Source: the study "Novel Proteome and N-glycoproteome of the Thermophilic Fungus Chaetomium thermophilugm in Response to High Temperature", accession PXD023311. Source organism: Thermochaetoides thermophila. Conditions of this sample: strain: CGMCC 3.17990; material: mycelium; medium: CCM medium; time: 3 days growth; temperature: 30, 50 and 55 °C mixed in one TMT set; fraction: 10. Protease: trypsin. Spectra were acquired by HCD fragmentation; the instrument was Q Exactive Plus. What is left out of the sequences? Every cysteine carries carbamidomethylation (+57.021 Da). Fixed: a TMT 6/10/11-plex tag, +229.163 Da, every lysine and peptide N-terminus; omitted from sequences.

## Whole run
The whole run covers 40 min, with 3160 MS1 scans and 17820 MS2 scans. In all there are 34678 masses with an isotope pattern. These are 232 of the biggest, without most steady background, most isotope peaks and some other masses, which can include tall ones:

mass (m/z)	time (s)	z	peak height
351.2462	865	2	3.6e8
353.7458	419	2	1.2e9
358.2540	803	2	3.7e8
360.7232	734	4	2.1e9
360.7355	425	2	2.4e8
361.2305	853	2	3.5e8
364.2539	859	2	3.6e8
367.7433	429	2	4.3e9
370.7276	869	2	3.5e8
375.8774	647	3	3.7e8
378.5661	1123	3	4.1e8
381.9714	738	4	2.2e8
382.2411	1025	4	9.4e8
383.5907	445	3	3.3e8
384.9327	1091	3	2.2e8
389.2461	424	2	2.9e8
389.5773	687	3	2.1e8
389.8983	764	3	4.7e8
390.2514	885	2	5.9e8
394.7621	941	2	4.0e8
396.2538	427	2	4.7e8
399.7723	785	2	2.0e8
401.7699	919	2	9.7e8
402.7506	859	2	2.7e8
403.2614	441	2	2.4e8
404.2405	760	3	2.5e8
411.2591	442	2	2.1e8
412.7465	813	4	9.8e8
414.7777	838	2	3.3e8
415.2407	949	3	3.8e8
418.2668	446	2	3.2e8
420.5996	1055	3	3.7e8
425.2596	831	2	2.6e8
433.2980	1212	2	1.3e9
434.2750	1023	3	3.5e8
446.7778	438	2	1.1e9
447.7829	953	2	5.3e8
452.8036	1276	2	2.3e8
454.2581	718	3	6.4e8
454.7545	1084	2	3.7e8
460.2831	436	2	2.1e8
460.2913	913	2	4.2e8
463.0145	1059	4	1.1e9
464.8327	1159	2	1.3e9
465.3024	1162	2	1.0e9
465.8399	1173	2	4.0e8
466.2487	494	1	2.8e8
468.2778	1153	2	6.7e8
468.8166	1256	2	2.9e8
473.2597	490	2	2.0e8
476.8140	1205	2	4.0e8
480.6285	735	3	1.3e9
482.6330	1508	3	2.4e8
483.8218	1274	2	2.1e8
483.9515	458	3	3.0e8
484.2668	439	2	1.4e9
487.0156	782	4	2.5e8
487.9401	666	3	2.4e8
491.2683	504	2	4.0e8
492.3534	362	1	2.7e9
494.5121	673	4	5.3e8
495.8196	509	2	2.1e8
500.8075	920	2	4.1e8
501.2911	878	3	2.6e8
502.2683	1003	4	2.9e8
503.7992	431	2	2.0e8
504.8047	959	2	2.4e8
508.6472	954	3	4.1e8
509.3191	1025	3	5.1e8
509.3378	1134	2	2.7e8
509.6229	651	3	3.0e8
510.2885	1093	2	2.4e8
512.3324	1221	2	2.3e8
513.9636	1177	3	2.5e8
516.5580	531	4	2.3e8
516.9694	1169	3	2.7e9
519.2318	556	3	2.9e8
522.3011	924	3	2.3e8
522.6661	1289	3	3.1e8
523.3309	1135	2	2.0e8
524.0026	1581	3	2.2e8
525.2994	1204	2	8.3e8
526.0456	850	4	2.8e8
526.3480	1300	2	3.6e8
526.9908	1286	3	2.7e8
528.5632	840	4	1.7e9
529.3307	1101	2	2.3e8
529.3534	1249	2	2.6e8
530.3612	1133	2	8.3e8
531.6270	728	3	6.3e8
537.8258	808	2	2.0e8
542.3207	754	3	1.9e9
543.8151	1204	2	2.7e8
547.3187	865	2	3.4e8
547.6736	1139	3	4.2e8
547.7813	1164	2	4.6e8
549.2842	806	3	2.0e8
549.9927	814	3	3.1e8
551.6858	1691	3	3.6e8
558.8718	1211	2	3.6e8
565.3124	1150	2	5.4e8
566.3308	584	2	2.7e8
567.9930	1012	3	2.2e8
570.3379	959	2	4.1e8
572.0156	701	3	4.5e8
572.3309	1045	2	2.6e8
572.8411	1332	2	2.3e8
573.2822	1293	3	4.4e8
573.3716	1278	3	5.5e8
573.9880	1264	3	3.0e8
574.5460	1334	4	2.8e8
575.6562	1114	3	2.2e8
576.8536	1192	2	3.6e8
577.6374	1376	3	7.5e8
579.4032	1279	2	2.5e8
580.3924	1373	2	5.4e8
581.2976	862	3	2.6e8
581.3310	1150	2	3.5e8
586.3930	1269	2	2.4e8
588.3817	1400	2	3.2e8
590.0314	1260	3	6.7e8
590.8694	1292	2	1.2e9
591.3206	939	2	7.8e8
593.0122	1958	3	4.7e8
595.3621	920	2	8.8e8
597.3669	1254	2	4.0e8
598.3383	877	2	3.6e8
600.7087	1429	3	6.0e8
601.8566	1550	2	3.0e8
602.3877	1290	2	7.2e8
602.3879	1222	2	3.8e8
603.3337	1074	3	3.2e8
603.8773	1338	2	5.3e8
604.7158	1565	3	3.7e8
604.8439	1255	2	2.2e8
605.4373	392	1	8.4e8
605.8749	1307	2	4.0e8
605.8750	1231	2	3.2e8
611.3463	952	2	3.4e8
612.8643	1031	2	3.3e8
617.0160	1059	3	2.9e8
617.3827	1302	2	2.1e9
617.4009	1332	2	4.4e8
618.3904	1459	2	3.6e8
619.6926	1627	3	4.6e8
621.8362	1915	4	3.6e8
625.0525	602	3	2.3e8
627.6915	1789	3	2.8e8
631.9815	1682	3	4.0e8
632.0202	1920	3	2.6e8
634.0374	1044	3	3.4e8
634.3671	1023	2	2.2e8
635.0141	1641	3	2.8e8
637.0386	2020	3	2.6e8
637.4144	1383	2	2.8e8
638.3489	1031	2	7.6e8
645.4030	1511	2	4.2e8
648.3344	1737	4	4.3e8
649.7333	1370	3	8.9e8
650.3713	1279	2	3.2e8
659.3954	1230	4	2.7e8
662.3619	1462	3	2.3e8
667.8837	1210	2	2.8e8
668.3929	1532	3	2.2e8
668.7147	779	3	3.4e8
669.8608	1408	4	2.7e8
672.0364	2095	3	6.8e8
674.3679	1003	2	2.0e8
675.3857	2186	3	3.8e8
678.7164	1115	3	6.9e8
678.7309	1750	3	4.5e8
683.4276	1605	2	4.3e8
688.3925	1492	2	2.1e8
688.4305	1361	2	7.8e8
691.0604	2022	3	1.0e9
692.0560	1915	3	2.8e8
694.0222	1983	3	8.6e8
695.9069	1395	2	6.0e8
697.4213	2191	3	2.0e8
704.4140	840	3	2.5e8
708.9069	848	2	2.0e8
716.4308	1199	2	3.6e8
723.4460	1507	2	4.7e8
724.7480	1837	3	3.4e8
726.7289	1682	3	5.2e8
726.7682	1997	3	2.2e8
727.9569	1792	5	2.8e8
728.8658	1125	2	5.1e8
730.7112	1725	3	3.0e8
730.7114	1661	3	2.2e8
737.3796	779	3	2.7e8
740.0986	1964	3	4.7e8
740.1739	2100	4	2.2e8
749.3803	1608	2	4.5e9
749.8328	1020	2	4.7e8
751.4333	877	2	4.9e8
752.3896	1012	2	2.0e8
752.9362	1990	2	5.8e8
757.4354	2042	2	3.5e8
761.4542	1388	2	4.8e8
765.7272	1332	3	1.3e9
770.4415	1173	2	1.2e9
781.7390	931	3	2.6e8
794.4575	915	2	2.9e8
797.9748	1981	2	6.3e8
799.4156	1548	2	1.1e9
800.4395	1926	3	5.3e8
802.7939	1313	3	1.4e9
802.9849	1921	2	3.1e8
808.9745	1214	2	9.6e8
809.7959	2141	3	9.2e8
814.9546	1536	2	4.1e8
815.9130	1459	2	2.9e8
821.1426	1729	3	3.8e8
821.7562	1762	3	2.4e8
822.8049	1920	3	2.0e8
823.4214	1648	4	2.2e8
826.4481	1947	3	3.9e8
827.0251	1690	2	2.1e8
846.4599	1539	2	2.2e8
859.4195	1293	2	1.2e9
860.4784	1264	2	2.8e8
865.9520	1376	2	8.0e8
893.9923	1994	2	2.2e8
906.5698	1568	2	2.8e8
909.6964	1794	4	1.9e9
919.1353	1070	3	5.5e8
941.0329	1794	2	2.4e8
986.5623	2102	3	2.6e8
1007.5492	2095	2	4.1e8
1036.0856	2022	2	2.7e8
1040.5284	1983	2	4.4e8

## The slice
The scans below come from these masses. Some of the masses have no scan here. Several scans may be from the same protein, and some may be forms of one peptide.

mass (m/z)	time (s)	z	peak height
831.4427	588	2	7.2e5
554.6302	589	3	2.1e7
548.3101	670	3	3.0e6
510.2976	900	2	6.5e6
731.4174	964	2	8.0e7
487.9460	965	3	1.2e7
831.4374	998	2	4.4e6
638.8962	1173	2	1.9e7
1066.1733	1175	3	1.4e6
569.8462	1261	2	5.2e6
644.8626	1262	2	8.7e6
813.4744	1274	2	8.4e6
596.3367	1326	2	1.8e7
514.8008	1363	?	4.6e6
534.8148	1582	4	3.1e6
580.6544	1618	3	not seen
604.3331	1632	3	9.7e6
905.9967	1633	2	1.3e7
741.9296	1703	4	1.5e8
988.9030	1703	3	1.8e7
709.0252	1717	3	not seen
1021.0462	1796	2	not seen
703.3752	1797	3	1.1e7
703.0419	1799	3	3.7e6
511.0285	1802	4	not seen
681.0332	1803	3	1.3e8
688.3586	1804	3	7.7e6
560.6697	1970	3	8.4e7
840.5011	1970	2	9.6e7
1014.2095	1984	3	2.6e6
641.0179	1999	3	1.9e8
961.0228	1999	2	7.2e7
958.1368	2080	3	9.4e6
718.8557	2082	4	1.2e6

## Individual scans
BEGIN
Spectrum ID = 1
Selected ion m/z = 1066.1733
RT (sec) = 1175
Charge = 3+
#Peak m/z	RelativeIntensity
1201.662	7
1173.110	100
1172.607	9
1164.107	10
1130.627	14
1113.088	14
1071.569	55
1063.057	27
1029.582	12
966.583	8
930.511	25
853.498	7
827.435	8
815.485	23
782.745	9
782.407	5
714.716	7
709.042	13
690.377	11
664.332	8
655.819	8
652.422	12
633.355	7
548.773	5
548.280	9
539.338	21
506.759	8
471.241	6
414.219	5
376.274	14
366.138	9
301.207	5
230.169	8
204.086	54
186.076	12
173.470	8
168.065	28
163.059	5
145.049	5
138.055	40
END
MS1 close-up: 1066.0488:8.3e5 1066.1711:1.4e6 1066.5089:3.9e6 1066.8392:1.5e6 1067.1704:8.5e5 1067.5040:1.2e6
Peptide: AFGGAGHN[+1054.3700]ATVDYLYK (probable)
Source protein: Peptide hydrolase (CTHT_0000910, G0RYX4, Chaetomium thermophilum)
Ions assigned:
mz,ion
138.055,oxonium HexNAc fragment
168.065,oxonium HexNAc-2H2O
186.076,oxonium HexNAc-H2O
204.086,oxonium HexNAc
230.169,whole tag
301.207,b1
366.138,oxonium HexHexNAc
376.274,y1
414.219,b7^2
471.241,b8^2
506.759,b9^2
539.338,y2
548.280,b10-H2O^2
548.773,b10-NH3^2
633.355,b5
652.422,y3
655.819,b12-NH3^2
664.332,b12^2
690.377,b6
714.716,Y0^3
782.407,y12-NH3^2
815.485,y4
827.435,b7
930.511,y5
1029.582,y6
1071.569,Y0^2
1130.627,y7
1173.110,Y1^2
1201.662,y8

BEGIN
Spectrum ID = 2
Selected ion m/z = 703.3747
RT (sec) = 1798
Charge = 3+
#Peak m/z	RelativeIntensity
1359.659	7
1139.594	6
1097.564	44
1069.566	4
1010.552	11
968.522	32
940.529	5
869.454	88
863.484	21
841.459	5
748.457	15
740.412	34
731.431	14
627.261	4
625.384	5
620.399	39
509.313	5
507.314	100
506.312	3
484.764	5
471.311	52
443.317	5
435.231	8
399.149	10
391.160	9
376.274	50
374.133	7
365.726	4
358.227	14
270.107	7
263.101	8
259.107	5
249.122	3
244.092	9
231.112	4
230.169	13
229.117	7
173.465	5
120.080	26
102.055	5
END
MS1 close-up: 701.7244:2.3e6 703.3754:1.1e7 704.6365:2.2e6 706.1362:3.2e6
Peptide: QLPGDEVEFDQLMK with an M+1 precursor (confident)
Source protein: poly(A)-specific ribonuclease (CTHT_0025800, G0S680, Chaetomium thermophilum)
Ions assigned:
mz,ion
102.055,imm. E
120.080,imm. F
229.117,internal EV
230.169,whole tag
244.092,internal DQ
263.101,internal FD
270.107,internal PGD
358.227,b1
376.274,y1
391.160,internal FDQ
399.149,internal PGDE
443.317,a2
471.311,b2
507.314,y2
620.399,y3
625.384,b4
627.261,internal PGDEVE
731.431,y4-NH3
740.412,b5
748.457,y4
841.459,a6
863.484,y5
869.454,b6
940.529,a7
968.522,b7
1010.552,y6
1069.566,a8
1097.564,b8
1139.594,y7
1359.659,b10

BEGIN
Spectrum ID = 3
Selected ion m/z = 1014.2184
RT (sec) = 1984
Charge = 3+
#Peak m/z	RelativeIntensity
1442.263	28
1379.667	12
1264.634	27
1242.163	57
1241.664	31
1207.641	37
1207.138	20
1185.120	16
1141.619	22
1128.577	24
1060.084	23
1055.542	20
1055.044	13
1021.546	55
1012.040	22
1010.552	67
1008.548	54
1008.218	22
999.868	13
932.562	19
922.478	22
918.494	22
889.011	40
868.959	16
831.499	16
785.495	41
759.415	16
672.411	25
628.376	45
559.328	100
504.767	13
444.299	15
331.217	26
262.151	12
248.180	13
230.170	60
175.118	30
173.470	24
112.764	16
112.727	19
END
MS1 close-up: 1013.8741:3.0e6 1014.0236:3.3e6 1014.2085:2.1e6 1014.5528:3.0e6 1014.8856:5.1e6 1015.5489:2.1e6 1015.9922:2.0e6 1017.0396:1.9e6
Peptide: TLDLLFSGEVKDQDVYMPVSGLR (confident)
Source protein: Aminopeptidase (CTHT_0067310, G0SGR7, Chaetomium thermophilum)
Ions assigned:
mz,ion
175.118,y1
230.170,whole tag
331.217,b1
444.299,b2
559.328,b3
628.376,y6
672.411,b4
759.415,y7
785.495,b5
831.499,b11^2
868.959,y13^2
889.011,b12^2
918.494,y14^2
922.478,y8
932.562,b6
1008.218,parent-H2O^3
1008.548,parent-NH3^3
1010.552,b14^2
1021.546,y9
1055.044,y17^2
1055.542,y17^2 isotope
1060.084,b15^2
1128.577,y18^2
1141.619,b16^2
1185.120,y19^2
1207.138,b17^2
1207.641,b17^2 isotope
1241.664,y20^2
1242.163,y20^2 isotope
1264.634,y11
1379.667,y12

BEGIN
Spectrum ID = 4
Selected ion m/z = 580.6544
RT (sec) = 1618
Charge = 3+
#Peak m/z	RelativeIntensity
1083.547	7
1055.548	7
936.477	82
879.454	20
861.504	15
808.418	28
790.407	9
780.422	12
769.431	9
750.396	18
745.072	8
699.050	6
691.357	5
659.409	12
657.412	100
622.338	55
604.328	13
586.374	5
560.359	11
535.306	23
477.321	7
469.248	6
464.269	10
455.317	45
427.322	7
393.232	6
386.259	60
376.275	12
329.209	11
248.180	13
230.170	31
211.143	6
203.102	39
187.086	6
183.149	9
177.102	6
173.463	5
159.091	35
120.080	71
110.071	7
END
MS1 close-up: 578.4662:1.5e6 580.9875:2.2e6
Peptide: YAASWAGFPKPS (confident)
Source protein: Peptide hydrolase (CTHT_0000910, G0RYX4, Chaetomium thermophilum)
Ions assigned:
mz,ion
120.080,imm. F
159.091,imm. W
203.102,y2
230.170,whole tag
329.209,y4^2
393.232,b1
427.322,internal PK-CO
455.317,internal PK
464.269,b2
535.306,b3
560.359,y3
604.328,b4-H2O
622.338,b4
657.412,y4
659.409,internal GFPK
769.431,b10^2
780.422,a5
790.407,b5-H2O
808.418,b5
861.504,y6
879.454,b6
936.477,b7
1055.548,a8
1083.547,b8

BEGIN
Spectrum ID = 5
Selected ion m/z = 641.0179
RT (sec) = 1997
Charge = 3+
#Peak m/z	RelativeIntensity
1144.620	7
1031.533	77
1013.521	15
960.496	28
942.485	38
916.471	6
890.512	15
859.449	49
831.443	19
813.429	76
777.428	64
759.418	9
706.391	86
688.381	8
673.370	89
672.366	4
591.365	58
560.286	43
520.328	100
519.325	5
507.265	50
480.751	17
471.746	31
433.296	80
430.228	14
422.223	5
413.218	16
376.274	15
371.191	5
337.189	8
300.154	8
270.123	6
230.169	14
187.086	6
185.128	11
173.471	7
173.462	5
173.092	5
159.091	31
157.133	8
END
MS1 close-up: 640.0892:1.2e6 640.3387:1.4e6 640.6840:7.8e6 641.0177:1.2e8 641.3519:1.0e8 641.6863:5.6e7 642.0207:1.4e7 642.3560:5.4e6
Peptide: TNDLWTALADASGK (confident)
Source protein: Aminopeptidase (CTHT_0067310, G0SGR7, Chaetomium thermophilum)
Ions assigned:
mz,ion
157.133,internal AL-CO
159.091,imm. W
173.092,internal TA
185.128,internal AL
230.169,whole tag
300.154,internal LAD
371.191,internal ALAD
376.274,y1
433.296,y2
520.328,y3
560.286,b3
591.365,y4
673.370,b4
688.381,y5-H2O
706.391,y5
759.418,y6-H2O
777.428,y6
859.449,b5
890.512,y7
942.485,b6-H2O
960.496,b6
1013.521,b7-H2O
1031.533,b7
1144.620,b8

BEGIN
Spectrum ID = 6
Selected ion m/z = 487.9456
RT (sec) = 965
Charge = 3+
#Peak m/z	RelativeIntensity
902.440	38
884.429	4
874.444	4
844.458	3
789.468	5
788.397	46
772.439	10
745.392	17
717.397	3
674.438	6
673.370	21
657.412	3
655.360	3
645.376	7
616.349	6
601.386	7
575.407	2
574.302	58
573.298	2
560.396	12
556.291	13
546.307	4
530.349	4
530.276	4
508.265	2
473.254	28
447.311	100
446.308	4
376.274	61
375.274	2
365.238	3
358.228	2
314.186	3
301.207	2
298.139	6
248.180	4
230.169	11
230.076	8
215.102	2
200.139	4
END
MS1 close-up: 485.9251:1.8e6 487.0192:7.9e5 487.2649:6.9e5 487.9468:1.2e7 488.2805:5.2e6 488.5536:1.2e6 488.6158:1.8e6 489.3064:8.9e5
Peptide: AGDTVDNLAK (confident)
Source protein: Peptide hydrolase (CTHT_0000910, G0RYX4, Chaetomium thermophilum)
Ions assigned:
mz,ion
215.102,internal VD
230.076,internal DN
230.169,whole tag
301.207,b1
358.228,b2
376.274,y1
447.311,y2
473.254,b3
546.307,a4
556.291,b4-H2O
560.396,y3
574.302,b4
645.376,a5
655.360,b5-H2O
657.412,y4-NH3
673.370,b5
674.438,y4
772.439,y5-NH3
788.397,b6
789.468,y5
874.444,a7
884.429,b7-H2O
902.440,b7

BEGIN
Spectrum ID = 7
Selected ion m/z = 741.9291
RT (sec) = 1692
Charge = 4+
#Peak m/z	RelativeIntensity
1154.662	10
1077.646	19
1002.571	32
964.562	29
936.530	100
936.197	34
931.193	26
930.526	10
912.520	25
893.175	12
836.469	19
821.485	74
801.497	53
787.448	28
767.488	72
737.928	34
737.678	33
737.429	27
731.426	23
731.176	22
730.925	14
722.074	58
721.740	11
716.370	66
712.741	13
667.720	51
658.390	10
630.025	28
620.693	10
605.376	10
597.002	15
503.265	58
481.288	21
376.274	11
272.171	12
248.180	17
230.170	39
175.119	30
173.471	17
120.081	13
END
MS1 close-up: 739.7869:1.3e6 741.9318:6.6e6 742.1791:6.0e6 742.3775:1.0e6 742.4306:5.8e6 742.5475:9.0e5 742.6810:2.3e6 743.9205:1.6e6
Peptide: TGDTKPEEDKVIYPVFLGLR (confident)
Source protein: Aminopeptidase (CTHT_0067310, G0SGR7, Chaetomium thermophilum)
Ions assigned:
mz,ion
120.081,imm. F
175.119,y1
230.170,whole tag
481.288,b5^2
503.265,b3
597.002,b10^3
605.376,y5
630.025,b11^3
667.720,b12^3
716.370,b9^2
722.074,b13^3
737.429,parent-H2O^4
737.678,parent-NH3^4
737.928,parent-NH3^4 isotope
767.488,y11^2
787.448,b15^3
801.497,y7
821.485,y17^3
836.469,b16^3
893.175,b18^3
964.562,y8
1002.571,y15^2
1077.646,y9

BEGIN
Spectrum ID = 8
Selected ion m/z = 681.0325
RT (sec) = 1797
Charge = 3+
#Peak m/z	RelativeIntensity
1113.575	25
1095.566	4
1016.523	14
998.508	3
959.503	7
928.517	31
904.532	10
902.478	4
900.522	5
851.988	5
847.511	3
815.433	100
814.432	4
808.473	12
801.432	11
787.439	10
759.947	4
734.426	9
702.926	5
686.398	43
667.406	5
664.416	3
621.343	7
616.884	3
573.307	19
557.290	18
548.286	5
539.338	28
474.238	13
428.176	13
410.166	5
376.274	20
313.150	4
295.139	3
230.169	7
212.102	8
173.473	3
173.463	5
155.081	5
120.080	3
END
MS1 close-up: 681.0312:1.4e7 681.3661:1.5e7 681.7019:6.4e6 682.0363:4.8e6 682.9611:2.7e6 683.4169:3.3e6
Peptide: EDVLEIPGGTDFYK (confident)
Source protein: Aminopeptidase (CTHT_0067310, G0SGR7, Chaetomium thermophilum)
Ions assigned:
mz,ion
120.080,imm. F
155.081,internal PG
212.102,internal PGG
230.169,whole tag
313.150,internal PGGT
376.274,y1
428.176,internal PGGTD
474.238,b2
539.338,y2
548.286,y8-H2O^2
557.290,y8^2
573.307,b3
787.439,a5
801.432,y4
815.433,b5
900.522,a6
902.478,y5
928.517,b6
959.503,y6
998.508,y7-H2O
1016.523,y7
1095.566,y8-H2O
1113.575,y8

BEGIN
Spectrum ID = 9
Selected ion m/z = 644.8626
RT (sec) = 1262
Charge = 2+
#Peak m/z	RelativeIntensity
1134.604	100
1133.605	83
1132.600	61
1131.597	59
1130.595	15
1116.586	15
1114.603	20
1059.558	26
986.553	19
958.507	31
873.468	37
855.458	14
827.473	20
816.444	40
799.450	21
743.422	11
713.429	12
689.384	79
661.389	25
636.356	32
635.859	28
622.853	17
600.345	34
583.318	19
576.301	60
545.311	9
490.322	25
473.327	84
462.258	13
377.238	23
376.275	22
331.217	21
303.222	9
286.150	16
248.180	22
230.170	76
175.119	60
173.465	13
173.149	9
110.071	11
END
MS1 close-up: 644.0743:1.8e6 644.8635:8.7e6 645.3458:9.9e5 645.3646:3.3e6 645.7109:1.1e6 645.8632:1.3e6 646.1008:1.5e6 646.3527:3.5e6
Peptide: TMNLPSLQR (confident)
Source protein: Putative vacuolar-protein sorting-associated protein (CTHT_0026570, G0S6K8, Chaetomium thermophilum)
Ions assigned:
mz,ion
175.119,y1
230.170,whole tag
286.150,y2-NH3
303.222,a1
331.217,b1
462.258,b2
576.301,b3
583.318,y5-NH3
600.345,y5
635.859,parent-H2O^2
636.356,parent-NH3^2
661.389,a4
689.384,b4
713.429,y6
827.473,y7
855.458,b6-H2O
873.468,b6
958.507,y8
986.553,b7
1114.603,b8

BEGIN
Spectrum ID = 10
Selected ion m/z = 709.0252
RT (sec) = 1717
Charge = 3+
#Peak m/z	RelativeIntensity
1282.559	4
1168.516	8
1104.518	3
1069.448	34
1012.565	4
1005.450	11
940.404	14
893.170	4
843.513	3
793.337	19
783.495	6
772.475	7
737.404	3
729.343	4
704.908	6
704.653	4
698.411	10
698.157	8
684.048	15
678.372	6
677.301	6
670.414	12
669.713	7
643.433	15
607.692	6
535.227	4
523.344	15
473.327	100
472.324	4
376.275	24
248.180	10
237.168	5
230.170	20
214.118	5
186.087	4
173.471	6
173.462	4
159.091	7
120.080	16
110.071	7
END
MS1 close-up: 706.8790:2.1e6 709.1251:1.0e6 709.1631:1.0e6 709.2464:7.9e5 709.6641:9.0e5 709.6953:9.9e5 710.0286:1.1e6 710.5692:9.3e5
Peptide: M[+15.9949]WDDFEVNAEGIPK (confident)
Source protein: MARVEL domain-containing protein (CTHT_0029210, G0S833, Chaetomium thermophilum)
Ions assigned:
mz,ion
120.080,imm. F
159.091,imm. W
186.087,internal NA
214.118,internal VN
230.170,whole tag
237.168,y2^2
376.275,y1
473.327,y2
643.433,y4
729.343,b4-CH4SO
772.475,y5
793.337,b4
843.513,y6
940.404,b5
1005.450,b6-CH4SO
1069.448,b6
1104.518,b7-CH4SO
1168.516,b7
1282.559,b8

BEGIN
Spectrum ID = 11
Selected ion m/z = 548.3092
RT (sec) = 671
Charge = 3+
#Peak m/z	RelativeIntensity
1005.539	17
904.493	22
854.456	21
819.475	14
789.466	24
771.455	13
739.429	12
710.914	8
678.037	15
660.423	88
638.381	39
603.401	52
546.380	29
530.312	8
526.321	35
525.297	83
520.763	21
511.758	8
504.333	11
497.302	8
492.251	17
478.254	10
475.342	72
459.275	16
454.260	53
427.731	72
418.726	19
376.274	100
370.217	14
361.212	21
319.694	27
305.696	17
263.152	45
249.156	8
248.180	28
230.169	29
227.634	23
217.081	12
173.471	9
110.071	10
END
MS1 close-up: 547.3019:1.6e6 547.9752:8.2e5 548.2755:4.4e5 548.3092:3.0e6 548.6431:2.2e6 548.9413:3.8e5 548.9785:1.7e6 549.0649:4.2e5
Peptide: SHALTDEGGAVK (confident)
Source protein: Aminopeptidase (CTHT_0067310, G0SGR7, Chaetomium thermophilum)
Ions assigned:
mz,ion
110.071,imm. H
217.081,internal TD
227.634,b2^2
230.169,whole tag
263.152,b3^2
319.694,b4^2
361.212,b5-H2O^2
370.217,b5^2
376.274,y1
418.726,b6-H2O^2
427.731,b6^2
454.260,b2
475.342,y2
492.251,b7^2
497.302,a3
511.758,b8-H2O^2
520.763,b8^2
525.297,b3
546.380,y3
603.401,y4
638.381,b4
660.423,y5
739.429,b5
771.455,y6-H2O
789.466,y6
854.456,b6
904.493,y7
1005.539,y8

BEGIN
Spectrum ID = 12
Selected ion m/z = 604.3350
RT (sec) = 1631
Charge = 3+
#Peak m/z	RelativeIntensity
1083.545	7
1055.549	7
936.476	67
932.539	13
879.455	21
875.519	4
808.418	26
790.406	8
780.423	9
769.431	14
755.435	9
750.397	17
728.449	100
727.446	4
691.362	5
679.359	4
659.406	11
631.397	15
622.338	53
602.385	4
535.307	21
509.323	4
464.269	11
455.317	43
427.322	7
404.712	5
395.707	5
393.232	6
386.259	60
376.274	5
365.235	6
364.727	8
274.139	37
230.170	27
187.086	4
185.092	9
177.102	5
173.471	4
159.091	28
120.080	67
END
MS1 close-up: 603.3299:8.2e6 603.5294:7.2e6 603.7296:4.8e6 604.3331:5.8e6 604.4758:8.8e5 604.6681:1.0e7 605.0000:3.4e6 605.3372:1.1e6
Relative to scan 4, the neutral mass is about 71.04 Da heavier. The peaks in common include scan 4's b2, b3, b4, b5, b6, b7, b8 and b10^2. Moved by the same mass, divided by the ion's charge: scan 4's y2 to 274.139 (y3 here), y3 to 631.397 (y4 here), y4 to 728.449 (y5 here), y4^2 to 364.727 (y5^2 here), y6 to 932.539 (y7 here).
Peptide: YAASWAGFPKPSA (confident)
Source protein: Peptide hydrolase (CTHT_0000910, G0RYX4, Chaetomium thermophilum)
Ions assigned:
mz,ion
120.080,imm. F
159.091,imm. W
185.092,internal PS
230.170,whole tag
274.139,y3
364.727,y5^2
365.235,a1
393.232,b1
427.322,internal PK-CO
455.317,internal PK
464.269,b2
535.307,b3
602.385,internal FPK
622.338,b4
631.397,y4
659.406,internal GFPK
728.449,y5
769.431,b10^2
780.423,a5
790.406,b5-H2O
808.418,b5
875.519,y6
879.455,b6
932.539,y7
936.476,b7
1055.549,a8
1083.545,b8

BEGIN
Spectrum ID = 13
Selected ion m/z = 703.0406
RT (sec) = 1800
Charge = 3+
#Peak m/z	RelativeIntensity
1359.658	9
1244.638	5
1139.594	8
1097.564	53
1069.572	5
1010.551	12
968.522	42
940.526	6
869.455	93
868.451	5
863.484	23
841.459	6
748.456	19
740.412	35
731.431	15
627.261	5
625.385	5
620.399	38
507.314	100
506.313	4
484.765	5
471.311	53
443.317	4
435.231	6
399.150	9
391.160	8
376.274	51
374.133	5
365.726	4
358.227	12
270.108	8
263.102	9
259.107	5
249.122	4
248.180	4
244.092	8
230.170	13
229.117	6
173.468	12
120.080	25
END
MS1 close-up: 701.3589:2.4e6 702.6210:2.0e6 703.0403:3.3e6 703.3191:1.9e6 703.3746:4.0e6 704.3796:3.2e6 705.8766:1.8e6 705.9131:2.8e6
Peptide: QLPGDEVEFDQLMK (confident)
Source protein: poly(A)-specific ribonuclease (CTHT_0025800, G0S680, Chaetomium thermophilum)
Ions assigned:
mz,ion
120.080,imm. F
229.117,internal EV
230.170,whole tag
244.092,internal DQ
263.102,internal FD
270.108,internal PGD
358.227,b1
376.274,y1
391.160,internal FDQ
399.150,internal PGDE
443.317,a2
471.311,b2
507.314,y2
620.399,y3
625.385,b4
627.261,internal PGDEVE
731.431,y4-NH3
740.412,b5
748.456,y4
841.459,a6
863.484,y5
869.455,b6
940.526,a7
968.522,b7
1010.551,y6
1069.572,a8
1097.564,b8
1139.594,y7
1244.638,b9
1359.658,b10

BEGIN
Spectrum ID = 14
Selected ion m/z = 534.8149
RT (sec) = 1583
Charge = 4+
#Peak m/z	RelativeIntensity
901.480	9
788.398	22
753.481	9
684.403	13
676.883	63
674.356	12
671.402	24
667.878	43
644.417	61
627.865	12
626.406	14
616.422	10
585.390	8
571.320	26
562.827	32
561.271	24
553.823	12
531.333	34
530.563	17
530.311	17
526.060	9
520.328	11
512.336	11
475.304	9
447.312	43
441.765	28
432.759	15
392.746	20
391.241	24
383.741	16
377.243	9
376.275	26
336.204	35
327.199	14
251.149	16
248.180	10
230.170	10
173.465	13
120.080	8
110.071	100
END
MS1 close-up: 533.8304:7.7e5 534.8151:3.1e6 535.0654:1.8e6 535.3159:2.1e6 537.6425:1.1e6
Peptide: TISLHTLEIDIHSAK (confident)
Source protein: Aminopeptidase (CTHT_0067310, G0SGR7, Chaetomium thermophilum)
Ions assigned:
mz,ion
110.071,imm. H
230.170,whole tag
251.149,internal LH
327.199,y4-H2O^2
336.204,y4^2
376.275,y1
383.741,y5-H2O^2
391.241,b5^2
392.746,y5^2
432.759,b6-H2O^2
441.765,b6^2
447.312,y2
530.311,parent-H2O^4
530.563,parent-NH3^4
531.333,b3
553.823,b8-H2O^2
562.827,b8^2
571.320,y8^2
616.422,a4
626.406,b4-H2O
627.865,y9^2
644.417,b4
667.878,b10-H2O^2
671.402,y4
676.883,b10^2

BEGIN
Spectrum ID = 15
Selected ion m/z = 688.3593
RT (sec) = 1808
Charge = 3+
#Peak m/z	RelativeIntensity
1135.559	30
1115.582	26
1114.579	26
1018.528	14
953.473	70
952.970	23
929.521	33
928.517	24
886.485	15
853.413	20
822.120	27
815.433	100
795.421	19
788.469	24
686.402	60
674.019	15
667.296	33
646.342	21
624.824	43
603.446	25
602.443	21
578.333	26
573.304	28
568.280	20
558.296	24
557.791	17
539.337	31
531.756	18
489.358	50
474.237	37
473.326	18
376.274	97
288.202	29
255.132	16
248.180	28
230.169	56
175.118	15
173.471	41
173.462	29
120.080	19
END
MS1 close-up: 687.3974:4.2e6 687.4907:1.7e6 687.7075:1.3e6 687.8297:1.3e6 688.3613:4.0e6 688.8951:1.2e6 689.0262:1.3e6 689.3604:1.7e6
Compared with scan 8, the neutral mass is about 21.98 Da heavier. The peaks in common include scan 8's b2, b3, b5, b6, y1 and y2. Moved by the same mass, divided by the ion's charge: that scan's y8 to 1135.559, y8^2 to 568.280.
Peptide: EDVLEIPGGTDFYK and a sodium ion in place of a proton (+21.982 Da), position not fixed by the fragments (probable)
Source protein: Aminopeptidase (CTHT_0067310, G0SGR7, Chaetomium thermophilum)
Ions assigned:
mz,ion
120.080,imm. F
230.169,whole tag
376.274,y1
474.237,b2
539.337,y2
568.280,y8^2
573.304,b3
624.824,y9^2
795.421,y12^2
815.433,b5
928.517,b6
1135.559,y8

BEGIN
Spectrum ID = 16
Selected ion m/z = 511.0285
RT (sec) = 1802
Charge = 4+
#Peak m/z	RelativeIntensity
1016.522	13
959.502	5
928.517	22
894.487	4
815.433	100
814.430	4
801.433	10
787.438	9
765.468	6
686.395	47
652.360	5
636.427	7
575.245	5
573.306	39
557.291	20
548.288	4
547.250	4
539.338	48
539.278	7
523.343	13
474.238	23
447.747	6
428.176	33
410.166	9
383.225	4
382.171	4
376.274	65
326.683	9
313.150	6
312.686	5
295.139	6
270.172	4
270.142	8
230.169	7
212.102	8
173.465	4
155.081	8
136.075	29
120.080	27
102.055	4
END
The same neutral mass as scan 8, at another charge and at about the same time. The peaks in common include that scan's b5, b6, y1, y2, y4, y6, y7 and y8^2.
Peptide: EDVLEIPGGTDFYK (confident)
Source protein: Aminopeptidase (CTHT_0067310, G0SGR7, Chaetomium thermophilum)
Ions assigned:
mz,ion
102.055,imm. E
120.080,imm. F
136.075,imm. Y
155.081,internal PG
212.102,internal PGG
230.169,whole tag
270.172,y2^2
313.150,internal PGGT
376.274,y1
428.176,internal PGGTD
474.238,b2
539.338,y2
548.288,y8-H2O^2
557.291,y8^2
573.306,b3
575.245,internal PGGTDF
686.395,b4
787.438,a5
801.433,y4
815.433,b5
928.517,b6
959.502,y6
1016.522,y7

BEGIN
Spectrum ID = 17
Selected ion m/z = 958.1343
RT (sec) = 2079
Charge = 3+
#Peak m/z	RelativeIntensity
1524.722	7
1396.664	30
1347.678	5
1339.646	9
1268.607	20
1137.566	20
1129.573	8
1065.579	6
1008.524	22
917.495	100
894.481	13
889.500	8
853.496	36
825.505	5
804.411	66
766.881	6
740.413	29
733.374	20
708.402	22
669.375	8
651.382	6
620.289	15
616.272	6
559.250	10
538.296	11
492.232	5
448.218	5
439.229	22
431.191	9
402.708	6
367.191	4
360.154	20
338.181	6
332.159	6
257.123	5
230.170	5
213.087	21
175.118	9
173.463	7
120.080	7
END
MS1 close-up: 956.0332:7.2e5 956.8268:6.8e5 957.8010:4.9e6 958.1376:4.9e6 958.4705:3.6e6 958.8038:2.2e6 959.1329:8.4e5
Peptide: M[+15.9949]DQIAIPDFAQGAMENWGLVTYR with an M+1 precursor (confident)
Source protein: Aminopeptidase (CTHT_0067310, G0SGR7, Chaetomium thermophilum)
Ions assigned:
mz,ion
120.080,imm. F
175.118,y1
213.087,internal PD
230.170,whole tag
257.123,internal AQG
338.181,y2
360.154,internal PDF
431.191,internal PDFA
439.229,y3
492.232,b2
538.296,y4
559.250,internal PDFAQ
616.272,internal PDFAQG
620.289,b3
651.382,y5
669.375,b4-CH4SO
708.402,y6
733.374,b4
740.413,b5-CH4SO
804.411,b5
853.496,b6-CH4SO
889.500,a6
894.481,y7
917.495,b6
1008.524,y8
1065.579,b8-CH4SO
1129.573,b8
1137.566,y9
1268.607,y10
1339.646,y11
1347.678,b10
1396.664,y12
1524.722,y13

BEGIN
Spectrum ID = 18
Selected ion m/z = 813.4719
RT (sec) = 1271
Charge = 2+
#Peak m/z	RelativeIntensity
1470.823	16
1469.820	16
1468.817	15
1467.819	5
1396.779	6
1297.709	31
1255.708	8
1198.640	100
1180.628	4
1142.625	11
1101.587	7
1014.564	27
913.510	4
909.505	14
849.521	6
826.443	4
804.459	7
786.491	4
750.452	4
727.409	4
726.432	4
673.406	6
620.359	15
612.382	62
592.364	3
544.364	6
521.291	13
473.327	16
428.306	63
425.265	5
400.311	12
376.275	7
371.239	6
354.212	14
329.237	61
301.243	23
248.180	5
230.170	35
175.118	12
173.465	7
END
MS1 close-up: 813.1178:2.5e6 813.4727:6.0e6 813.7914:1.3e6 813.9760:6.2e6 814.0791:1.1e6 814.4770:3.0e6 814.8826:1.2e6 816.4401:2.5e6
Peptide: VVPSTSVDAGLPVR (confident)
Source protein: LCCL domain-containing protein (CTHT_0017330, G0S2I3, Chaetomium thermophilum)
Ions assigned:
mz,ion
175.118,y1
230.170,whole tag
301.243,a1
329.237,b1
354.212,y3-NH3
371.239,y3
400.311,a2
428.306,b2
727.409,y7
913.510,y9
1014.564,b8
1101.587,y11
1142.625,b10
1180.628,y12-H2O
1198.640,y12
1255.708,b11
1297.709,y13

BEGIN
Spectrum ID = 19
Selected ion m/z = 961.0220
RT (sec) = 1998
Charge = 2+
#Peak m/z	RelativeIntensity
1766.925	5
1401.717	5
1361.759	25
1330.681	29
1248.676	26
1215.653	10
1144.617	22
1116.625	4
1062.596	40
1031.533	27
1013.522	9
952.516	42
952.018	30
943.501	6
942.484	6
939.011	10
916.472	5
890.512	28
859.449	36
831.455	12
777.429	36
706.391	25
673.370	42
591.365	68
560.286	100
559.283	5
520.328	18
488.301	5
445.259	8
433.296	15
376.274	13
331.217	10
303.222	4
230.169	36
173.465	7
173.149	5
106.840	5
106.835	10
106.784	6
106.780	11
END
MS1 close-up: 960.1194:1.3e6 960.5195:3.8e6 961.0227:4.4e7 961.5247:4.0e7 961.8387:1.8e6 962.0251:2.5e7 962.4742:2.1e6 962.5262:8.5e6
Same neutral mass as scan 5, at another charge and at about the same time. Shared peaks include scan 5's b8, y1, y2, y3, y4, y5, y6 and y7.
Peptide: TNDLWTALADASGK (confident)
Source protein: Aminopeptidase (CTHT_0067310, G0SGR7, Chaetomium thermophilum)
Ions assigned:
mz,ion
230.169,whole tag
303.222,a1
331.217,b1
376.274,y1
433.296,y2
445.259,b2
520.328,y3
560.286,b3
591.365,y4
673.370,b4
706.391,y5
777.429,y6
831.455,a5
859.449,b5
890.512,y7
942.484,b6-H2O
952.018,parent-H2O^2
952.516,parent-NH3^2
1013.522,b7-H2O
1031.533,b7
1062.596,y9
1116.625,a8
1144.617,b8
1215.653,b9
1248.676,y10
1330.681,b10
1361.759,y11
1401.717,b11

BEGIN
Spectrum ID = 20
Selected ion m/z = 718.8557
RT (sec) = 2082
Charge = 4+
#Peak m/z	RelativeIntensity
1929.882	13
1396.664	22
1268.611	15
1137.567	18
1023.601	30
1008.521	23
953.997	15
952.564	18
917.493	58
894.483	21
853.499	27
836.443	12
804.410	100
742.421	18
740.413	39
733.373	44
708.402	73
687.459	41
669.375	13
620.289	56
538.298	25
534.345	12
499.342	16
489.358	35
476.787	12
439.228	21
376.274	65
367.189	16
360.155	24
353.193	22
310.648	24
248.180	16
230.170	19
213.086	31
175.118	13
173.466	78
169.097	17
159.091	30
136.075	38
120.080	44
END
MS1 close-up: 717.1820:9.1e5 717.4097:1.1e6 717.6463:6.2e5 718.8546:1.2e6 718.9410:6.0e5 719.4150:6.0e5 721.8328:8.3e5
Peptide: M[+15.9949]DQIAIPDFAQGAMENWGLVTYR with an M+1 precursor (confident)
Source protein: Aminopeptidase (CTHT_0067310, G0SGR7, Chaetomium thermophilum)
Ions assigned:
mz,ion
120.080,imm. F
136.075,imm. Y
159.091,imm. W
175.118,y1
213.086,internal PD
230.170,whole tag
360.155,internal PDF
439.228,y3
538.298,y4
620.289,b3
669.375,b4-CH4SO
708.402,y6
733.373,b4
740.413,b5-CH4SO
804.410,b5
853.499,b6-CH4SO
894.483,y7
917.493,b6
1008.521,y8
1137.567,y9
1268.611,y10
1396.664,y12

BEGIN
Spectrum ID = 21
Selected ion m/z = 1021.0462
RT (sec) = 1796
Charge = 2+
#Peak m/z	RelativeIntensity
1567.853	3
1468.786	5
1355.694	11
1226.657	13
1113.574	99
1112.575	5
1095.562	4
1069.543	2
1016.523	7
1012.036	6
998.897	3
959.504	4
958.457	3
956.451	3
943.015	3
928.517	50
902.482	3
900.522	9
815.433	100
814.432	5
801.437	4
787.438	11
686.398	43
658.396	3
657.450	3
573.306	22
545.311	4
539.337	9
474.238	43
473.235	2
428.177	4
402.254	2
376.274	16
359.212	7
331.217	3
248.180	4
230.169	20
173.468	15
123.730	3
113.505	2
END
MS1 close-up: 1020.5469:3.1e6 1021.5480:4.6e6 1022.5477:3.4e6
The same neutral mass as scan 8, at another charge and at about the same time. Recurring here: that scan's b6, y1, y2, y4, y5, y6, y7 and y8.
Peptide: EDVLEIPGGTDFYK (confident)
Source protein: Aminopeptidase (CTHT_0067310, G0SGR7, Chaetomium thermophilum)
Ions assigned:
mz,ion
230.169,whole tag
331.217,a1
359.212,b1
376.274,y1
428.177,internal PGGTD
474.238,b2
539.337,y2
545.311,a3
573.306,b3
787.438,a5
801.437,y4
815.433,b5
900.522,a6
902.482,y5
928.517,b6
959.504,y6
1012.036,parent-H2O^2
1016.523,y7
1095.562,y8-H2O
1113.574,y8
1226.657,y9
1355.694,b11
1468.786,y11
1567.853,y12

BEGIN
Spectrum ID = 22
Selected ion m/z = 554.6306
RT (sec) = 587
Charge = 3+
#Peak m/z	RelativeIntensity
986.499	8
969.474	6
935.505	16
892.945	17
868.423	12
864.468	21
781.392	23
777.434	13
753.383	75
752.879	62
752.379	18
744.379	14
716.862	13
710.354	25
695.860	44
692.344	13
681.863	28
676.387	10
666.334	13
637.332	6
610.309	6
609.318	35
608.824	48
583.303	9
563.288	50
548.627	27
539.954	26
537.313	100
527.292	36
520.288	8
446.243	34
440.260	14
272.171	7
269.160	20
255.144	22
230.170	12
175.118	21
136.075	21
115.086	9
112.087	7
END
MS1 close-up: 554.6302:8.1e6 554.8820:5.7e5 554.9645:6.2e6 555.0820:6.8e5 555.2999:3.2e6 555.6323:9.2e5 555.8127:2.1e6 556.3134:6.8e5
Peptide: TDYTASTRPPAPR (confident)
Source protein: MARVEL domain-containing protein (CTHT_0029210, G0S833, Chaetomium thermophilum)
Ions assigned:
mz,ion
112.087,imm. R-NH3
136.075,imm. Y
175.118,y1
230.170,whole tag
255.144,y2-NH3
269.160,y5^2
272.171,y2
440.260,y4
446.243,b2
520.288,y5-NH3
527.292,y10^2
537.313,y5
548.627,parent-H2O^3
563.288,b8^2
608.824,y11^2
666.334,y12^2
676.387,y6-NH3
692.344,b4-H2O
695.860,b11^2
710.354,b4
744.379,b12^2
777.434,y7-NH3
781.392,b5
864.468,y8-NH3
868.423,b6
935.505,y9-NH3
969.474,b7

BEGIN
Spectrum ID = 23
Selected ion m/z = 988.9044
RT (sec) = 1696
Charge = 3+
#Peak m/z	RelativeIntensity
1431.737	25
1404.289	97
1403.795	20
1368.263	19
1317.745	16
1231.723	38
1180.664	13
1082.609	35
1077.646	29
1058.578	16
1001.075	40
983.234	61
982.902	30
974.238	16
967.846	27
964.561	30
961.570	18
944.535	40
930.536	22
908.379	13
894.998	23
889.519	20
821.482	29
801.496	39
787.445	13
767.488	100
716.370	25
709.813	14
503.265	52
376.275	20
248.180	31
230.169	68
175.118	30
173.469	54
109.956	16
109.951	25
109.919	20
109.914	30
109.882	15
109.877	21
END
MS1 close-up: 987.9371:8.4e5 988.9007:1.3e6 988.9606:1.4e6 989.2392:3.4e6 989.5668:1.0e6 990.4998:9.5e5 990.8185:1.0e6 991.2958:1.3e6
Same neutral mass as scan 7, in a different charge state and at about the same time. Shared peaks include scan 7's b3, b9^2, y1, y7, y8, y9, y11^2 and y17^3.
Peptide: TGDTKPEEDKVIYPVFLGLR (confident)
Source protein: Aminopeptidase (CTHT_0067310, G0SGR7, Chaetomium thermophilum)
Ions assigned:
mz,ion
175.118,y1
230.169,whole tag
503.265,b3
716.370,b9^2
767.488,y11^2
801.496,y7
821.482,y17^3
889.519,y13^2
894.998,b10^2
944.535,b11^2
961.570,b5
964.561,y8
982.902,parent-H2O^3
983.234,parent-NH3^3
1001.075,b12^2
1077.646,y9
1082.609,b13^2
1180.664,b15^2
1231.723,y17^2
1317.745,y19^2
1431.737,b9

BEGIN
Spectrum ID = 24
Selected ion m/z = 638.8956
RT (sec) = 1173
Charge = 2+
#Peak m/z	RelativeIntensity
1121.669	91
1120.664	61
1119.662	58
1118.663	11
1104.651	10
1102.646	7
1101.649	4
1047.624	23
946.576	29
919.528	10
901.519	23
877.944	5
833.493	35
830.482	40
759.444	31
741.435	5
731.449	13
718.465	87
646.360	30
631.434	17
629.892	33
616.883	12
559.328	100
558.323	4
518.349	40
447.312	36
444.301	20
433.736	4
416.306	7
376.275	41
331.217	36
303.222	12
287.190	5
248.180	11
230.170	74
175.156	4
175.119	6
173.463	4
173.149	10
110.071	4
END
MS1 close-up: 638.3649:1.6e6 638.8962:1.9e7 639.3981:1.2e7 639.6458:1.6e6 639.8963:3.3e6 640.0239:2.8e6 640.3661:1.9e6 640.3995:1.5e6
Peptide: TLDSLAAK (confident)
Source protein: 26S proteasome regulatory subunit-like protein (CTHT_0016490, G0S2A0, Chaetomium thermophilum)
Ions assigned:
mz,ion
230.170,whole tag
303.222,a1
331.217,b1
376.275,y1
416.306,a2
444.301,b2
447.312,y2
518.349,y3
559.328,b3
629.892,parent-H2O^2
631.434,y4
646.360,b4
718.465,y5
731.449,a5
741.435,b5-H2O
759.444,b5
830.482,b6
833.493,y6
901.519,b7
946.576,y7

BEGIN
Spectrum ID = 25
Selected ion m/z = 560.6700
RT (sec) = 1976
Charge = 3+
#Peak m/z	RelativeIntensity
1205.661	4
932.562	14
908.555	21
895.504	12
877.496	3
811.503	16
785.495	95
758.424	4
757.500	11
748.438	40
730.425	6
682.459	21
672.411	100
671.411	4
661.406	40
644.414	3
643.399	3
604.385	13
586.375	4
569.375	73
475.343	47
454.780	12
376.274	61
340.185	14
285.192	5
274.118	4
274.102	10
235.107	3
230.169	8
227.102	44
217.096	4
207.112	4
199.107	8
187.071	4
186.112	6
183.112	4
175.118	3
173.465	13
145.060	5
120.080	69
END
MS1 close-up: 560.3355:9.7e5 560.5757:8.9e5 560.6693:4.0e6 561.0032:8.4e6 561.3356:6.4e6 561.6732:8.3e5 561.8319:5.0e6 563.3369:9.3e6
Compared with scan 3, this peptide measures about 1360.65 Da lighter. The peaks in common include scan 3's b4, b5 and b6.
Peptide: TLDLLFSGEVK (confident)
Source protein: Aminopeptidase (CTHT_0067310, G0SGR7, Chaetomium thermophilum)
Ions assigned:
mz,ion
120.080,imm. F
145.060,internal SG
187.071,internal GE
207.112,internal FS-CO
217.096,internal FS-H2O
230.169,whole tag
235.107,internal FS
274.102,internal SGE
376.274,y1
475.343,y2
586.375,y3-H2O
604.385,y3
643.399,y4-H2O
644.414,a4
661.406,y4
672.411,b4
730.425,y5-H2O
748.438,y5
757.500,a5
785.495,b5
877.496,y6-H2O
895.504,y6
932.562,b6
1205.661,b9

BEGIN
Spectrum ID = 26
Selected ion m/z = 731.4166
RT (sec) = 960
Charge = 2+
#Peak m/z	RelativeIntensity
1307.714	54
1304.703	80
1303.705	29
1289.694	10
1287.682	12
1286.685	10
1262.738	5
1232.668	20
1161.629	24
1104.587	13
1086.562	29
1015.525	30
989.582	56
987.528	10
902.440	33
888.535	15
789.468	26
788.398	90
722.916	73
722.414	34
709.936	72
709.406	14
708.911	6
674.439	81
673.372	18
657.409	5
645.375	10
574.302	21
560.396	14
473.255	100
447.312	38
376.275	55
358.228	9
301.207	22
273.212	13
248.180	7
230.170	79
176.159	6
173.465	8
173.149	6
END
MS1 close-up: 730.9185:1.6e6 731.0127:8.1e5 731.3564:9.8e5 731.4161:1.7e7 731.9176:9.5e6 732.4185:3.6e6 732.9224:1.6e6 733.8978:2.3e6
Same neutral mass as scan 6, in a different charge state and at about the same time. The peaks in common include scan 6's b5, b6, b7, y1, y2, y3, y4 and y5.
Peptide: AGDTVDNLAK (confident)
Source protein: Peptide hydrolase (CTHT_0000910, G0RYX4, Chaetomium thermophilum)
Ions assigned:
mz,ion
230.170,whole tag
273.212,a1
301.207,b1
358.228,b2
376.275,y1
447.312,y2
473.255,b3
560.396,y3
574.302,b4
645.375,a5
657.409,y4-NH3
673.372,b5
674.439,y4
722.414,parent-H2O^2
788.398,b6
789.468,y5
888.535,y6
902.440,b7
987.528,a8
989.582,y7
1015.525,b8
1086.562,b9
1161.629,y9

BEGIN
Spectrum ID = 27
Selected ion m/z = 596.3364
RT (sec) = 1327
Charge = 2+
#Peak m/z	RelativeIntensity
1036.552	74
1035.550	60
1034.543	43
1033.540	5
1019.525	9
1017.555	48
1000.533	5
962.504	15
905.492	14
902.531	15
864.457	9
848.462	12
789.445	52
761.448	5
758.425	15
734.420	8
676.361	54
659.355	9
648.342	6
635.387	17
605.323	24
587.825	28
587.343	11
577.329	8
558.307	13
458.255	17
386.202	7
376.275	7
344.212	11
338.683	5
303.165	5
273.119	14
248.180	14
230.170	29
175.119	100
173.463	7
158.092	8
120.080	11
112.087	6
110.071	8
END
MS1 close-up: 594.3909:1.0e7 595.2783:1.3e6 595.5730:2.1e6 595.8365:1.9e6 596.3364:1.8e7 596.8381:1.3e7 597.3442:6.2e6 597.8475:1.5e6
Peptide: NNFALLDR (confident)
Source protein: 26S proteasome regulatory subunit-like protein (CTHT_0016490, G0S2A0, Chaetomium thermophilum)
Ions assigned:
mz,ion
112.087,imm. R-NH3
120.080,imm. F
158.092,y1-NH3
175.119,y1
230.170,whole tag
273.119,y2-NH3
344.212,b1
386.202,y3-NH3
458.255,b2
577.329,a3
587.825,parent-NH3^2
605.323,b3
676.361,b4
734.420,y6
761.448,a5
789.445,b5
848.462,y7
902.531,b6
1000.533,b7-NH3
1017.555,b7
Probably mixed in: VNDTVFLR [z=2] - b3 558.307, y5 635.387, b4 659.355, b5 758.425, y7 864.457, b6 905.492

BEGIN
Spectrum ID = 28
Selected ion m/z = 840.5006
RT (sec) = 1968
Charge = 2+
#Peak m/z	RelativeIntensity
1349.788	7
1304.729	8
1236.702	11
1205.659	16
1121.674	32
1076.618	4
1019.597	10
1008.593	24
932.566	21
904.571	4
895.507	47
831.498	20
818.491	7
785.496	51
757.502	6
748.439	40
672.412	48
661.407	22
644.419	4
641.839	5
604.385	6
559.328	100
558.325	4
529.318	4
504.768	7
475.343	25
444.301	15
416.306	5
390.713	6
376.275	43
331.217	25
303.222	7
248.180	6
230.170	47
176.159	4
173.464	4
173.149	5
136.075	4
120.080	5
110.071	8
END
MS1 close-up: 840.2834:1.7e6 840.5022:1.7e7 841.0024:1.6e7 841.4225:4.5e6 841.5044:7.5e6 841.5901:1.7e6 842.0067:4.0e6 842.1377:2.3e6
Same neutral mass as scan 25, in a different charge state and at about the same time. The peaks in common include that scan's b6, b9, y1, y2, y3, y4, y5 and y6.
Peptide: TLDLLFSGEVK (confident)
Source protein: Aminopeptidase (CTHT_0067310, G0SGR7, Chaetomium thermophilum)
Ions assigned:
mz,ion
120.080,imm. F
230.170,whole tag
303.222,a1
331.217,b1
376.275,y1
416.306,a2
444.301,b2
475.343,y2
559.328,b3
604.385,y3
644.419,a4
661.407,y4
672.412,b4
748.439,y5
757.502,a5
785.496,b5
831.498,parent-H2O^2
895.507,y6
904.571,a6
932.566,b6
1008.593,y7
1019.597,b7
1076.618,b8
1121.674,y8
1205.659,b9
1236.702,y9
1304.729,b10
1349.788,y10

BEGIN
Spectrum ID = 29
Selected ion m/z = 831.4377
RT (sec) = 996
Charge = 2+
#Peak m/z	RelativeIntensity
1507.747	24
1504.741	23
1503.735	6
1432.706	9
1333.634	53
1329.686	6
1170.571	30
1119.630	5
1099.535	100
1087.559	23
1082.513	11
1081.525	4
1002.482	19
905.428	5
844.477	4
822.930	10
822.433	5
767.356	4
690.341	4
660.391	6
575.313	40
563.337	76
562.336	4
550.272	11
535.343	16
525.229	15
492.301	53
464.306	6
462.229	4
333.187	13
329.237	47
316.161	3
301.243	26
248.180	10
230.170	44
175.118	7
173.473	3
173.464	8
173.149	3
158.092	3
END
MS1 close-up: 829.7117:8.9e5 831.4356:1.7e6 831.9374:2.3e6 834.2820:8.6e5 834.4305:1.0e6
Peptide: VYAPPSQDIETGR (confident)
Source protein: Aminopeptidase (CTHT_0067310, G0SGR7, Chaetomium thermophilum)
Ions assigned:
mz,ion
158.092,y1-NH3
175.118,y1
230.170,whole tag
301.243,a1
316.161,y3-NH3
329.237,b1
333.187,y3
462.229,y4
464.306,a2
492.301,b2
525.229,internal PPSQD
535.343,a3
550.272,y10^2
563.337,b3
575.313,y5
660.391,b4
690.341,y6
822.433,parent-H2O^2
822.930,parent-NH3^2
844.477,b6
905.428,y8
1002.482,y9
1081.525,y10-H2O
1082.513,y10-NH3
1087.559,b8
1099.535,y10
1170.571,y11
1329.686,b10
1333.634,y12

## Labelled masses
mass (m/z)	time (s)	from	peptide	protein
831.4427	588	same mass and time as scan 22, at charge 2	TDYTASTRPPAPR	MARVEL domain-containing protein (G0S833)
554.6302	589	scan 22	TDYTASTRPPAPR	MARVEL domain-containing protein (G0S833)
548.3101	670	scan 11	SHALTDEGGAVK	Aminopeptidase (G0SGR7)
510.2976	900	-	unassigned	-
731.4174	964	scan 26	AGDTVDNLAK	Peptide hydrolase (G0RYX4)
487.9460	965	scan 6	AGDTVDNLAK	Peptide hydrolase (G0RYX4)
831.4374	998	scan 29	VYAPPSQDIETGR	Aminopeptidase (G0SGR7)
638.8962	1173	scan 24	TLDSLAAK	26S proteasome regulatory subunit-like protein (G0S2A0)
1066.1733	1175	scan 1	AFGGAGHN[+1054.3700]ATVDYLYK	Peptide hydrolase (G0RYX4)
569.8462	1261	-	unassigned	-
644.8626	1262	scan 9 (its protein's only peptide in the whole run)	TMNLPSLQR	Putative vacuolar-protein sorting-associated protein (G0S6K8) (rests on one peptide)
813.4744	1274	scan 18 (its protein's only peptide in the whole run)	VVPSTSVDAGLPVR	LCCL domain-containing protein (G0S2I3) (rests on one peptide)
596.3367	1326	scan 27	NNFALLDR	26S proteasome regulatory subunit-like protein (G0S2A0)
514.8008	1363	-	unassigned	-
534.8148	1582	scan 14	TISLHTLEIDIHSAK	Aminopeptidase (G0SGR7)
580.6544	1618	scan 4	YAASWAGFPKPS	Peptide hydrolase (G0RYX4)
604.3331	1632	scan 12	YAASWAGFPKPSA	Peptide hydrolase (G0RYX4)
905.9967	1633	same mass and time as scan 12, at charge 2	YAASWAGFPKPSA	Peptide hydrolase (G0RYX4)
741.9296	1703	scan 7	TGDTKPEEDKVIYPVFLGLR	Aminopeptidase (G0SGR7)
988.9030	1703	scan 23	TGDTKPEEDKVIYPVFLGLR	Aminopeptidase (G0SGR7)
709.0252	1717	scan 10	M[+15.9949]WDDFEVNAEGIPK	MARVEL domain-containing protein (G0S833)
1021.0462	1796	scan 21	EDVLEIPGGTDFYK	Aminopeptidase (G0SGR7)
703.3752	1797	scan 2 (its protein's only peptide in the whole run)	QLPGDEVEFDQLMK with an M+1 precursor	poly(A)-specific ribonuclease (G0S680) (rests on one peptide)
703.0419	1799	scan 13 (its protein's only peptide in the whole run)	QLPGDEVEFDQLMK	poly(A)-specific ribonuclease (G0S680) (rests on one peptide)
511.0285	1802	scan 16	EDVLEIPGGTDFYK	Aminopeptidase (G0SGR7)
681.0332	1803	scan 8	EDVLEIPGGTDFYK	Aminopeptidase (G0SGR7)
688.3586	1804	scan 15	EDVLEIPGGTDFYK with a sodium ion in place of a proton (+21.982 Da); the site is not settled	Aminopeptidase (G0SGR7)
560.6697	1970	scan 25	TLDLLFSGEVK	Aminopeptidase (G0SGR7)
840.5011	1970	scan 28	TLDLLFSGEVK	Aminopeptidase (G0SGR7)
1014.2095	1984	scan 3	TLDLLFSGEVKDQDVYMPVSGLR	Aminopeptidase (G0SGR7)
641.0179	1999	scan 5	TNDLWTALADASGK	Aminopeptidase (G0SGR7)
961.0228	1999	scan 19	TNDLWTALADASGK	Aminopeptidase (G0SGR7)
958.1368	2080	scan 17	M[+15.9949]DQIAIPDFAQGAMENWGLVTYR with an M+1 precursor	Aminopeptidase (G0SGR7)
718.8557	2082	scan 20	M[+15.9949]DQIAIPDFAQGAMENWGLVTYR with an M+1 precursor	Aminopeptidase (G0SGR7)

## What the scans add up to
- Scans 1, 4, 6, 12 and 26: 4 peptides of Peptide hydrolase (CTHT_0000910, G0RYX4, Chaetomium thermophilum). These scans cover residues 65-80, 434-443 and 460-472 of its 509 residues.
- Scans 3, 5, 7, 8, 11, 14, 15, 16, 17, 19, 20, 21, 23, 25, 28 and 29: 9 peptides of Aminopeptidase (CTHT_0067310, G0SGR7, Chaetomium thermophilum). These scans cover residues 4-15, 60-74, 239-251, 277-299, 447-460, 499-518, 533-546 and 764-786 of its 885 residues.
- Scans 10 and 22: 2 peptides of MARVEL domain-containing protein (CTHT_0029210, G0S833, Chaetomium thermophilum). These scans cover residues 1-14 and 196-208 of its 292 residues.
- Scans 24 and 27: 2 peptides of 26S proteasome regulatory subunit-like protein (CTHT_0016490, G0S2A0, Chaetomium thermophilum). These scans cover residues 90-97 and 228-235 of its 574 residues.